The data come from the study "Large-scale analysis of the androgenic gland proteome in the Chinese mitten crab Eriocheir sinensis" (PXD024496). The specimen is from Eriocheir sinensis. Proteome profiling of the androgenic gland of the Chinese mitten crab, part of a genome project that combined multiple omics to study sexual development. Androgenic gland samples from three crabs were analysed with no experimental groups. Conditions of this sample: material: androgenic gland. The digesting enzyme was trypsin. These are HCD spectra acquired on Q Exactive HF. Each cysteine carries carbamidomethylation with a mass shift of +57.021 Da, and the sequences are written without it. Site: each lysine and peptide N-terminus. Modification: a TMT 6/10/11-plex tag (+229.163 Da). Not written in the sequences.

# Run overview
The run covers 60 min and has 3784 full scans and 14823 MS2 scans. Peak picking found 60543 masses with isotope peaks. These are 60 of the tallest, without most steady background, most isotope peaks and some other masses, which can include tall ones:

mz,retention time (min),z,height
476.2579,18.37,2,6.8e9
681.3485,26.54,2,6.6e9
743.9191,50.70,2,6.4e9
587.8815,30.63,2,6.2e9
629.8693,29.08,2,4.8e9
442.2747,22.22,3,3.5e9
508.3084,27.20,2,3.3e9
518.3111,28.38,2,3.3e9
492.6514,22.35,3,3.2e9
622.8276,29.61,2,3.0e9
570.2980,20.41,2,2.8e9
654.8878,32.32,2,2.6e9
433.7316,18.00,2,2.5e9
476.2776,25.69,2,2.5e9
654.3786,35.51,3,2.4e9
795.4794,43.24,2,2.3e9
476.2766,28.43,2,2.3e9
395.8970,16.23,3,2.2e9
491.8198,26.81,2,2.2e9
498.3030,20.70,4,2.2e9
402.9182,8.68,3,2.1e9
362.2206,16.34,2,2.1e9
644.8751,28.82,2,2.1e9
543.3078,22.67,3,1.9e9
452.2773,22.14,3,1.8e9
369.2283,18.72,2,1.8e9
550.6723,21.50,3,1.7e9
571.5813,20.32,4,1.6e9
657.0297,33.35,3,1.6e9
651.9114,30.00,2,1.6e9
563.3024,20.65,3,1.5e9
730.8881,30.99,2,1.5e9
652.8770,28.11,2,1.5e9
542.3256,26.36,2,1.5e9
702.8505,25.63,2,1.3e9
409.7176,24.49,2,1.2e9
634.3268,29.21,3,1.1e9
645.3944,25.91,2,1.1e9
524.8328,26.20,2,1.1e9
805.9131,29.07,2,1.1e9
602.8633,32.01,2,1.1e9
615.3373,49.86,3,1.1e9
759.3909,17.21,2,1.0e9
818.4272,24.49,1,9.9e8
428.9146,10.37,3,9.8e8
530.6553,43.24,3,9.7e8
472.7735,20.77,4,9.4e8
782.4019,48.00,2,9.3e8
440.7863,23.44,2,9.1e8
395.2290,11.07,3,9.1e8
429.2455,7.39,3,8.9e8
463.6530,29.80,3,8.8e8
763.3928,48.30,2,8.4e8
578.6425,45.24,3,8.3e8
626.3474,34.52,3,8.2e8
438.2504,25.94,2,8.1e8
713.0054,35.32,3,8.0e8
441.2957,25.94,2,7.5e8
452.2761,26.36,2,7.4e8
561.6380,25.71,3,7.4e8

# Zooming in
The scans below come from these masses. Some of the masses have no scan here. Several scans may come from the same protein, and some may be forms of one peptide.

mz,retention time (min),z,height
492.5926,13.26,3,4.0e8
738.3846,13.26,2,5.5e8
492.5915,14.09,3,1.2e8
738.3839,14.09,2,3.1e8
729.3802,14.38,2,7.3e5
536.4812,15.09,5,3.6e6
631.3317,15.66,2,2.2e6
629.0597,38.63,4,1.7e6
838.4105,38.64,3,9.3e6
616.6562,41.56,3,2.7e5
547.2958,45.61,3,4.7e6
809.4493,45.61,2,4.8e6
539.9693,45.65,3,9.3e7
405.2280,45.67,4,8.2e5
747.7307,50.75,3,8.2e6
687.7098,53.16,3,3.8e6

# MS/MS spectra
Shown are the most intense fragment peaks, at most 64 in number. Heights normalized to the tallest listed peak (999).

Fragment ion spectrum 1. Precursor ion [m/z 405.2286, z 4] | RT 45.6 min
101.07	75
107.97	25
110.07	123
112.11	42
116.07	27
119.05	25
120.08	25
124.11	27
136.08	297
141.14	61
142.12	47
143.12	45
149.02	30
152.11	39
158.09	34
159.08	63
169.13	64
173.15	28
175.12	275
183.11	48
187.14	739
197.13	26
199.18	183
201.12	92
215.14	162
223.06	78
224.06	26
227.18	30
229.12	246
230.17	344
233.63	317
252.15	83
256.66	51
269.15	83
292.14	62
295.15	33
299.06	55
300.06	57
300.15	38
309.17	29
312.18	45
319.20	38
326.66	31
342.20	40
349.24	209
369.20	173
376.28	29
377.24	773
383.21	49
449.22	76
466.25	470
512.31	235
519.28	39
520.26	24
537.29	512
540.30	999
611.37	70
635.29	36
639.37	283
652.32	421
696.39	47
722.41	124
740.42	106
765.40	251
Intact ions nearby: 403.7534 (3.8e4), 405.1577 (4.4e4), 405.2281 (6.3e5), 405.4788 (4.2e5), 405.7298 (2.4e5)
Best match: FYVTIIDAPGHR - secure, 99%
Ions assigned:
H immonium 110.07
F immonium 120.08
Y immonium 136.08
y1-NH3 158.09
y1 175.12
internal VT-H2O 183.11
internal TI-CO 187.14
internal TI-H2O 197.13
internal II-CO 199.18
internal VT 201.12
internal TI 215.14
internal II 227.18
internal ID 229.12
whole tag 230.17
y4^2+ 233.63
y5^2+ 269.15
internal PGH 292.14
y2-NH3 295.15
internal IDA 300.15
y2 312.18
y6^2+ 326.66
internal IID 342.20
a1 349.24
y3 369.20
b1 377.24
y7^2+ 383.21
y4-NH3 449.22
y4 466.25
a2 512.31
y5-NH3 520.26
y5 537.29
b2 540.30
a3 611.37
y6-NH3 635.29
b3 639.37
y6 652.32
b4 740.42
y7 765.40

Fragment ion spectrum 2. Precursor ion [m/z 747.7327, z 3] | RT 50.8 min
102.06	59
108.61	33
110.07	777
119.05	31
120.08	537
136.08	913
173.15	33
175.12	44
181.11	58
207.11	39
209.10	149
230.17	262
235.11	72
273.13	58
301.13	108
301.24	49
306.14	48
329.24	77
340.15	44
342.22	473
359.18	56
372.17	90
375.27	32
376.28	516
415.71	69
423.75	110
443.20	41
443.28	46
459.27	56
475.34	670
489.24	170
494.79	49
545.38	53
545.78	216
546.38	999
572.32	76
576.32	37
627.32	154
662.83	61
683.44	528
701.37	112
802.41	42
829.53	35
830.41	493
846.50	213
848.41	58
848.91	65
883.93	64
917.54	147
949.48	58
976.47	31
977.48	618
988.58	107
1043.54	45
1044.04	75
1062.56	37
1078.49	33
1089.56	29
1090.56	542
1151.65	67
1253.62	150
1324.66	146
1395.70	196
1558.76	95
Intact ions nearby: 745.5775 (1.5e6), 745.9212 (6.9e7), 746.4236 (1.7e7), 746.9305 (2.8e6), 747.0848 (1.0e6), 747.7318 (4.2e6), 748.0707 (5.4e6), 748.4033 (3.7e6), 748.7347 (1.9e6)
Best match: VNEEEFLYAAYHGIK - favoured, 75%
Ions assigned:
E immonium 102.06
H immonium 110.07
F immonium 120.08
Y immonium 136.08
internal YA-CO 207.11
whole tag 230.17
internal YA 235.11
internal YH-CO 273.13
internal YH 301.13
a1 301.24
internal YAA 306.14
b1 329.24
y4^2+ 342.22
internal AYH 372.17
y1 376.28
y5^2+ 423.75
internal AAYH 443.20
b2 443.28
y6^2+ 459.27
y7^2+ 494.79
y3 546.38
b3 572.32
y8^2+ 576.32
y4 683.44
b4 701.37
a5 802.41
b5 830.41
y5 846.50
b12^2+ 848.41
b12^2+ isotope 848.91
y6 917.54
a6 949.48
b6 977.48
y7 988.58
a7 1062.56
b7 1090.56
y8 1151.65
b8 1253.62
b9 1324.66
b10 1395.70
b11 1558.76

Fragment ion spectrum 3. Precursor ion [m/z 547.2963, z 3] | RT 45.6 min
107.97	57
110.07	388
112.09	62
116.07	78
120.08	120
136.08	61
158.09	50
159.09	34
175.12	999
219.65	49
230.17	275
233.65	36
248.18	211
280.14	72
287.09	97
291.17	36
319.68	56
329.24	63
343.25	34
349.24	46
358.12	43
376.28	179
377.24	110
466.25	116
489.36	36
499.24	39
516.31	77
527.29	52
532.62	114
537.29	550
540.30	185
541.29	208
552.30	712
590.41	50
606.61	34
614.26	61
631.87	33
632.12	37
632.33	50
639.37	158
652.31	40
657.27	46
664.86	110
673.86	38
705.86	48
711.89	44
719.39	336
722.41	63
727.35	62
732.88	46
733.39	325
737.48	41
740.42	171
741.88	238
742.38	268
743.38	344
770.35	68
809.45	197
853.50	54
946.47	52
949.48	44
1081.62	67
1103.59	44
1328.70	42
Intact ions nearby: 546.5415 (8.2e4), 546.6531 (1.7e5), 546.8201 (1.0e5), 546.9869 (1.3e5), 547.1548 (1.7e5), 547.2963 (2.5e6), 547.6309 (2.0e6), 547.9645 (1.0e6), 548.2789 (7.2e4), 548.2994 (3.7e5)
Compared with scan 1, this peptide measures about 21.98 Da heavier. Shared peaks include scan 1's b1, b2, b3, b4, y1, y4 and y5.
Best match: FYVTIIDAPGHR and a sodium ion in place of a proton (+21.982 Da), position not fixed by the fragments - probable, 90%
Ions assigned:
H immonium 110.07
R-NH3 immonium 112.09
F immonium 120.08
Y immonium 136.08
y1-NH3 158.09
y1 175.12
whole tag 230.17
a1 349.24
b1 377.24
y4 466.25
y5 537.29
b2 540.30
parent-H2O^3+ 541.29
y11^2+ 632.33
b3 639.37
y6-NH3 657.27
b4-H2O 722.41
b11^2+ 733.39
b4 740.42
y7-NH3 770.35
b5 853.50
b7 1103.59
b10 1328.70

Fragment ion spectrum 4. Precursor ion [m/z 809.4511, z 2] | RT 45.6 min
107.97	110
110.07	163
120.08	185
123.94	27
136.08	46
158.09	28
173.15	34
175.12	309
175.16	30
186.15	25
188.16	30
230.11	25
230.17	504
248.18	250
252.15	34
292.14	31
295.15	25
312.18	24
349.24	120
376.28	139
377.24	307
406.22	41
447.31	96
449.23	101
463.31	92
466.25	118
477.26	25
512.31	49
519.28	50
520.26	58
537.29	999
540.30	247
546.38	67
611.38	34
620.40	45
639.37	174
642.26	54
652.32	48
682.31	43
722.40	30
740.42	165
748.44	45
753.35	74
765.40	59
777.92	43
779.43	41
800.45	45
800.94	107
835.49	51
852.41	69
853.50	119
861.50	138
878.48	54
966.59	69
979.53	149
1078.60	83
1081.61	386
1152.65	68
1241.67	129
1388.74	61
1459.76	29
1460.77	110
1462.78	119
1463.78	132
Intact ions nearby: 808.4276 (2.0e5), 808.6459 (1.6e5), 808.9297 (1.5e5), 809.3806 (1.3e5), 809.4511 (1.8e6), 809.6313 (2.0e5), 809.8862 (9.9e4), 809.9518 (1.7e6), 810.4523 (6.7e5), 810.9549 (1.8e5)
The same neutral mass as scan 1, in a different charge state and at about the same time. Shared peaks include that scan's b3, b4, y1, y2, y4, y5, y6 and y7.
Best match: FYVTIIDAPGHR - secure, 99%
Ions assigned:
H immonium 110.07
F immonium 120.08
Y immonium 136.08
y1-NH3 158.09
y1 175.12
whole tag 230.17
internal PGH 292.14
y2-NH3 295.15
y2 312.18
a1 349.24
b1 377.24
y4-NH3 449.23
y4 466.25
a2 512.31
y5-NH3 520.26
y5 537.29
b2 540.30
a3 611.38
b3 639.37
y6 652.32
b4 740.42
y7 765.40
parent-H2O^2+ 800.45
parent-NH3^2+ 800.94
b5-H2O 835.49
b5 853.50
y8 878.48
b6 966.59
y9 979.53
y10 1078.60
b7 1081.61
b8 1152.65
y11 1241.67

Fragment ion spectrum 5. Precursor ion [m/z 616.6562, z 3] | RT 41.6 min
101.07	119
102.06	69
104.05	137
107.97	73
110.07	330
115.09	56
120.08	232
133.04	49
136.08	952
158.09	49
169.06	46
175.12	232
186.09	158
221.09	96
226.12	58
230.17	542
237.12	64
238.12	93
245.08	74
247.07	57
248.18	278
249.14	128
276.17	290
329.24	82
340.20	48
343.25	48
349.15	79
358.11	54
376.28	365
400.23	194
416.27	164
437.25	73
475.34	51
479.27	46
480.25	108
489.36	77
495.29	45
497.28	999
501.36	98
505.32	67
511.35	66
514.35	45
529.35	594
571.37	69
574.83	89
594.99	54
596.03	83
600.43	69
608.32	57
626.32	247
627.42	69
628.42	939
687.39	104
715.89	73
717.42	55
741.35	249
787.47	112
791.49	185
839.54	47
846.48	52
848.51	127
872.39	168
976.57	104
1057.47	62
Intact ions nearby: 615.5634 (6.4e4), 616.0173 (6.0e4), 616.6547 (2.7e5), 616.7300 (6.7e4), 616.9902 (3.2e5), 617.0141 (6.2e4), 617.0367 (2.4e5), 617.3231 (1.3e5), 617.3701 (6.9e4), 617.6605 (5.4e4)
Best match: VSLVYGQMN(+0.98)EPPGAR - secure, 99%
Ions assigned:
Q immonium 101.07
E immonium 102.06
M immonium 104.05
Y immonium 136.08
y1-NH3 158.09
y1 175.12
internal GQ 186.09
internal YG 221.09
internal PGA 226.12
whole tag 230.17
internal N(+0.98)E 245.08
internal MN(+0.98) 247.07
y5^2+ 249.14
b1 329.24
internal YGQ 349.15
y4 400.23
b2 416.27
y5-NH3 480.25
y5 497.28
a3 501.36
b3-H2O 511.35
b3 529.35
a4 600.43
y6-H2O 608.32
y6 626.32
b4 628.42
y7 741.35
b5 791.49
b6 848.51
y8 872.39
b7 976.57
y10 1057.47

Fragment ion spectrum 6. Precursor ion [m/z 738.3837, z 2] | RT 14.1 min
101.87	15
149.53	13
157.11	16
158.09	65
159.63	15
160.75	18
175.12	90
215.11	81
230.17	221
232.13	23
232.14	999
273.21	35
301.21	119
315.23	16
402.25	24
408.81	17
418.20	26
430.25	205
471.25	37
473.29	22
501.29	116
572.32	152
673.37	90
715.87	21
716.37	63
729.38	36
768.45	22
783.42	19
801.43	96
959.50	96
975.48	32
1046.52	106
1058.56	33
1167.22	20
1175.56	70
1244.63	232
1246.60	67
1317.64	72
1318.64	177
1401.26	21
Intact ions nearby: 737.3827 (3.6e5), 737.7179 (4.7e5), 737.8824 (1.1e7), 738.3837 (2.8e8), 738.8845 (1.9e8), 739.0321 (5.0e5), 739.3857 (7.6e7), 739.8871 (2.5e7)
Best match: AEAATQTGVAN(+0.98)GR - secure, 99%
Ions assigned:
y1-H2O 157.11
y1-NH3 158.09
y1 175.12
y2-NH3 215.11
whole tag 230.17
y2 232.14
a1 273.21
b1 301.21
a2 402.25
y4 418.20
b2 430.25
a3 473.29
b3 501.29
b4 572.32
b5 673.37
parent-H2O^2+ 729.38
b6-H2O 783.42
b6 801.43
b8 959.50
y10 975.48
y11 1046.52
b9 1058.56
y12 1175.56
b11 1244.63

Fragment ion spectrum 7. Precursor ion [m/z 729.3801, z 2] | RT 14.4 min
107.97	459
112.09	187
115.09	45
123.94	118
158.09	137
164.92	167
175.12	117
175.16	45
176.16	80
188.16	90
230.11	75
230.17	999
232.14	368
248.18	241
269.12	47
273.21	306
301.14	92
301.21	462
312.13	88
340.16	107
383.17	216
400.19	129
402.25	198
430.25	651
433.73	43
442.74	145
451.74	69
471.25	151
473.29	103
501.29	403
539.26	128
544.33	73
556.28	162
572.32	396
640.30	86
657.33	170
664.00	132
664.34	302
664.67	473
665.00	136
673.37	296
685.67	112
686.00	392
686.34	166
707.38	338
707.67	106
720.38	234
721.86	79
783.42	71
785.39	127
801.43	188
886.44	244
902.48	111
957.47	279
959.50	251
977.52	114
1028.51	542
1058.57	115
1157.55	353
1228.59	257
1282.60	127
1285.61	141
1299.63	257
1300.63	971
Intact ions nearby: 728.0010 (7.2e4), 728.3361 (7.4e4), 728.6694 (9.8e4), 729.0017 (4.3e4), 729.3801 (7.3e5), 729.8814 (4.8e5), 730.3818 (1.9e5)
Relative to scan 6, this peptide measures about 18.01 Da lighter. Shared peaks include scan 6's b3, b4, b5, b6, b8, b9, y1 and y2. Shifted by that mass: scan 6's y4 to 400.19, y10 to 957.47, y11 to 1028.51, y12 to 1157.55.
Best match: AEAATQTGVAN(-17.03)GR - favoured, 75%
Ions assigned:
R-NH3 immonium 112.09
y1-NH3 158.09
y1 175.12
internal TQ 230.11
whole tag 230.17
y2 232.14
a1 273.21
b1 301.21
y3-NH3 312.13
y4-NH3 383.17
y4 400.19
a2 402.25
b2 430.25
a3 473.29
b3 501.29
y6-NH3 539.26
a4 544.33
y6 556.28
b4 572.32
y7-NH3 640.30
y7 657.33
b5 673.37
parent-H2O^2+ 720.38
b6-H2O 783.42
y8 785.39
b6 801.43
y9 886.44
b7 902.48
y10 957.47
b8 959.50
y11 1028.51
b9 1058.57
y12 1157.55

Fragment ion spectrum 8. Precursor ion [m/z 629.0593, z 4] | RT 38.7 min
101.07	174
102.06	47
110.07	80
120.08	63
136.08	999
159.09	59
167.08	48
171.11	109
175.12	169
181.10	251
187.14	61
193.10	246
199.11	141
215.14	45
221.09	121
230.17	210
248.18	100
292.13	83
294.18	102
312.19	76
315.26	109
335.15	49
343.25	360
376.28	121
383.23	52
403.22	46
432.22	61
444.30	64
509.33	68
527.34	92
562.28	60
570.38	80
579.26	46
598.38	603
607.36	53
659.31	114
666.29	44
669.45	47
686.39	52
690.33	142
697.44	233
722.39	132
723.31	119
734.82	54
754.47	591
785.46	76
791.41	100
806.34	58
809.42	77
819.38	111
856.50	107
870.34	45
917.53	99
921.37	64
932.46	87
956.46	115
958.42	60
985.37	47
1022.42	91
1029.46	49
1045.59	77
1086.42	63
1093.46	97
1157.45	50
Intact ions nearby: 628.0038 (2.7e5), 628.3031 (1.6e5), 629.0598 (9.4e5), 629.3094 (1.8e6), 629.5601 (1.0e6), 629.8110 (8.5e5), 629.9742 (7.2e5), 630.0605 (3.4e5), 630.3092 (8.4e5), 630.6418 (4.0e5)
Best match: IPSAVGYQPTLATDM(+15.99)GSM(+15.99)QER - secure, 99%
Ions assigned:
Q immonium 101.07
E immonium 102.06
Y immonium 136.08
internal AV 171.11
y1 175.12
internal PT-H2O 181.10
internal TL-CO 187.14
internal GY-CO 193.10
internal PT 199.11
internal TL 215.14
internal GY 221.09
whole tag 230.17
internal YQ 292.13
internal PTL-H2O 294.18
internal PTL 312.19
a1 315.26
b1 343.25
internal PTLA 383.23
y3 432.22
b3-H2O 509.33
b3 527.34
a4 570.38
y4 579.26
b4 598.38
y6-CH4SO 659.31
y5 666.29
a5 669.45
b5 697.44
y6 723.31
y13^2+ 734.82
b6 754.47
y7-CH4SO 806.34
y7 870.34
b7 917.53
y8-CH4SO 921.37
y17^2+ 958.42
y8 985.37
y9-CH4SO 1022.42
b8 1045.59
y9 1086.42
y10-CH4SO 1093.46
y10 1157.45

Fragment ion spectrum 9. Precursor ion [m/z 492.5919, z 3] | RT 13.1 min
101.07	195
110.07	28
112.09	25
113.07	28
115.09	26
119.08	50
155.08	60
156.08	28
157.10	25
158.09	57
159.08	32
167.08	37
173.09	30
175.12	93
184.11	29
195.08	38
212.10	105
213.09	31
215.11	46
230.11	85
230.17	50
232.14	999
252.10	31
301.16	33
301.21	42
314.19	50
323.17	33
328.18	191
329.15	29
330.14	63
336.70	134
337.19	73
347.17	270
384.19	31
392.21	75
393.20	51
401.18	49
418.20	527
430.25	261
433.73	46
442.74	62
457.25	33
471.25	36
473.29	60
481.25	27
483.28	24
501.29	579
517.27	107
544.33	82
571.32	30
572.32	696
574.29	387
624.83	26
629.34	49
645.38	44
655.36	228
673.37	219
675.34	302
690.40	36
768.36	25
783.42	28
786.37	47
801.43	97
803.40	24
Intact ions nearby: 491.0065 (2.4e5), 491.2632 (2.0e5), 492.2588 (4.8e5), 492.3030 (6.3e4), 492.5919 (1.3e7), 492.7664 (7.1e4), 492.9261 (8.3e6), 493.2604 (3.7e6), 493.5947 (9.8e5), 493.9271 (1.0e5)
The same neutral mass as scan 6, at another charge. The peaks in common include that scan's b2, b3, b4, b5, b6, y1, y2 and y4.
Best match: AEAATQTGVAN(+0.98)GR - secure, 99%
Ions assigned:
Q immonium 101.07
R-NH3 immonium 112.09
internal AT-H2O 155.08
internal GV 157.10
y1-NH3 158.09
internal TG 159.08
internal AT 173.09
y1 175.12
internal TQ-H2O 212.10
y2-NH3 215.11
internal TQ 230.11
whole tag 230.17
y2 232.14
b1 301.21
y3-H2O 329.15
y3-NH3 330.14
y3 347.17
y8-H2O^2+ 393.20
y4-NH3 401.18
y4 418.20
b2 430.25
a3 473.29
b3-H2O 483.28
b3 501.29
y5 517.27
a4 544.33
b4 572.32
y6 574.29
a5 645.38
b5-H2O 655.36
b5 673.37
y7 675.34
b6-H2O 783.42
y8-NH3 786.37
b6 801.43
y8 803.40

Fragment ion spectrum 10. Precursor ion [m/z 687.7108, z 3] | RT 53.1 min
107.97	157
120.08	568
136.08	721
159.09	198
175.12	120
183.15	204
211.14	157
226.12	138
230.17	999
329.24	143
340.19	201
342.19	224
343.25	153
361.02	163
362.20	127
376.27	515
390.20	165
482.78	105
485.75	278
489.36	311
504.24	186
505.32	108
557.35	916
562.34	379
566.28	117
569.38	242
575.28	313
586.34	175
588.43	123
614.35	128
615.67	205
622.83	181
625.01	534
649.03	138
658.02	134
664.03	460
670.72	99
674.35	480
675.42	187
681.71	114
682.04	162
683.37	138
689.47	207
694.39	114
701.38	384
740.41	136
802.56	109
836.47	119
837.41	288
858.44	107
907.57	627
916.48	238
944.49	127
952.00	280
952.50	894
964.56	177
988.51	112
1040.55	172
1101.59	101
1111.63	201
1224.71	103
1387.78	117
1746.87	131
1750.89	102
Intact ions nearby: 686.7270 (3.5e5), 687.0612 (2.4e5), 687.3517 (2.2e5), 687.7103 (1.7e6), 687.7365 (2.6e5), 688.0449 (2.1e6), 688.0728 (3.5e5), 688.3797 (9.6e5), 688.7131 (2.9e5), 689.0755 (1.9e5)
Best match: CNAVYLFGPLKEVA plus a sodium ion in place of a proton (+21.982 Da), site not determined - probable, 90%
Ions assigned:
F immonium 120.08
Y immonium 136.08
whole tag 230.17
a1 362.20
b1 390.20
y7^2+ 482.78
b2 504.24
b3 575.28
b4 674.35
parent-H2O^3+ 681.71
parent-NH3^3+ 682.04
y10^2+ 694.39
y13^2+ 836.47
b5 837.41
y7 964.56
y8 1111.63
y9 1224.71
y10 1387.78

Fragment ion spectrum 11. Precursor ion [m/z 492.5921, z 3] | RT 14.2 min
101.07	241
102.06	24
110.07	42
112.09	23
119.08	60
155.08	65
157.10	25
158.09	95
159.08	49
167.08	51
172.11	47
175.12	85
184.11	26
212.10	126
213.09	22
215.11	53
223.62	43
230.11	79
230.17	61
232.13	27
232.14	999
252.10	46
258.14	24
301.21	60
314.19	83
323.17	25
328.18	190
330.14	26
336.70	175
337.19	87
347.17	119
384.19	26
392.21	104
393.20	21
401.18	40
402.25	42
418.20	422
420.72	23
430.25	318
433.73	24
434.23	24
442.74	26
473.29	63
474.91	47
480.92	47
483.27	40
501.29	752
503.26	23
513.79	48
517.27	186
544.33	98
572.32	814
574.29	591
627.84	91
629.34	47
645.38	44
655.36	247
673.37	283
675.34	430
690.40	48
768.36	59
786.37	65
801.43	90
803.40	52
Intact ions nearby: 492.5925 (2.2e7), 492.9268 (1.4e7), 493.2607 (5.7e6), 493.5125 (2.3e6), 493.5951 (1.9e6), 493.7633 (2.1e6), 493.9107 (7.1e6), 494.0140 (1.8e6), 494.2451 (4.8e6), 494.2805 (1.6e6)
The same precursor as scan 9. Shared peaks include that scan's y1, y2, y3, y4, y5, y6, y7 and y8.
Best match: AEAATQTGVAN(+0.98)GR - secure, 99%
Ions assigned:
Q immonium 101.07
E immonium 102.06
R-NH3 immonium 112.09
internal GV 157.10
y1-NH3 158.09
internal TG 159.08
y1 175.12
internal TQ-H2O 212.10
y2-NH3 215.11
internal TQ 230.11
whole tag 230.17
y2 232.14
internal TGV 258.14
b1 301.21
y3-NH3 330.14
y3 347.17
y8-H2O^2+ 393.20
y4-NH3 401.18
a2 402.25
y4 418.20
b2 430.25
a3 473.29
b3-H2O 483.27
b3 501.29
y5 517.27
a4 544.33
b4 572.32
y6 574.29
a5 645.38
b5-H2O 655.36
b5 673.37
y7 675.34
y8-NH3 786.37
b6 801.43
y8 803.40

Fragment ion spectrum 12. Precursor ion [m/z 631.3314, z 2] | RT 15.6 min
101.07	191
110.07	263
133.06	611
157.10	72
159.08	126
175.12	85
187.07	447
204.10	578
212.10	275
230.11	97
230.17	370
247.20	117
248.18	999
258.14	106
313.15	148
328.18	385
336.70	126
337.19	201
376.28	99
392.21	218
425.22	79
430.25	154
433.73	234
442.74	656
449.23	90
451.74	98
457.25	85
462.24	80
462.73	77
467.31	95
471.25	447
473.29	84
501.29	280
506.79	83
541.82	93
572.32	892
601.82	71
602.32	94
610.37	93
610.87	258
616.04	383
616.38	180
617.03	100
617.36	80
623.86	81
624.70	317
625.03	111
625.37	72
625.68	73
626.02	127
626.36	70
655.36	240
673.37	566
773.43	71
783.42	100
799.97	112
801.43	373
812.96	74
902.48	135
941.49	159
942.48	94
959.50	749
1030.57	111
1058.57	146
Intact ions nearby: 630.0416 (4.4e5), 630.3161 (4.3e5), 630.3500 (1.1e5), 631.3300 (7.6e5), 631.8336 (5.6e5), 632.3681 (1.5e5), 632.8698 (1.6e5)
Against scan 6, this peptide measures about 214.10 Da lighter. Recurring here: that scan's b2, b3, b4, b5, b6, b8 and b9. Shifted by that mass: that scan's y4 to 204.10 (y2 here).
Best match: AEAATQTGVAN - secure, 99%
Ions assigned:
Q immonium 101.07
y1 133.06
y2-NH3 187.07
y2 204.10
whole tag 230.17
internal TGV 258.14
b2 430.25
a3 473.29
b3 501.29
b4 572.32
b5-H2O 655.36
b5 673.37
a6 773.43
b6-H2O 783.42
b6 801.43
b7 902.48
b8-H2O 941.49
b8-NH3 942.48
b8 959.50
a9 1030.57
b9 1058.57

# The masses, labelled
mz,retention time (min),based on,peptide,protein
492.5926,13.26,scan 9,AEAATQTGVAN(+0.98)GR,ATPase
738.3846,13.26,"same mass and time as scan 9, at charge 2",AEAATQTGVAN(+0.98)GR,ATPase
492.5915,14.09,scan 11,AEAATQTGVAN(+0.98)GR,ATPase
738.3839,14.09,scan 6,AEAATQTGVAN(+0.98)GR,ATPase
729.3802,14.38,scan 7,AEAATQTGVAN(-17.03)GR (uncertain),"ATPase, if the peptide is right"
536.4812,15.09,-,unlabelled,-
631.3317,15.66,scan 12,AEAATQTGVAN,ATPase
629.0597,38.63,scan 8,IPSAVGYQPTLATDM(+15.99)GSM(+15.99)QER,ATPase
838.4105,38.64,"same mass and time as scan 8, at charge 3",IPSAVGYQPTLATDM(+15.99)GSM(+15.99)QER,ATPase
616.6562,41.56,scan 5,VSLVYGQMN(+0.98)EPPGAR,ATPase
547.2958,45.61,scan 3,"FYVTIIDAPGHR, carrying a sodium ion in place of a proton (+21.982 Da) at an undetermined site",Elongation factor 1-alpha (A0A2D1N515)
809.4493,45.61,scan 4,FYVTIIDAPGHR,Elongation factor 1-alpha (A0A2D1N515)
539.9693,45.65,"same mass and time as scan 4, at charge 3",FYVTIIDAPGHR,Elongation factor 1-alpha (A0A2D1N515)
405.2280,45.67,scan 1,FYVTIIDAPGHR,Elongation factor 1-alpha (A0A2D1N515)
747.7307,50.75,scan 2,VNEEEFLYAAYHGIK (uncertain),-
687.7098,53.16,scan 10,"CNAVYLFGPLKEVA plus a sodium ion in place of a proton (+21.982 Da), site not determined",SCPb

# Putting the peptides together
- Scans 5, 6, 8, 9, 11 and 12: 4 peptides of ATP synthase subunit beta (ATPase, A0AAF0Z413, Eriocheir sinensis). These scans cover residues 47-59, 262-276 and 322-342 of its 525 residues. Scan 7 may belong here too.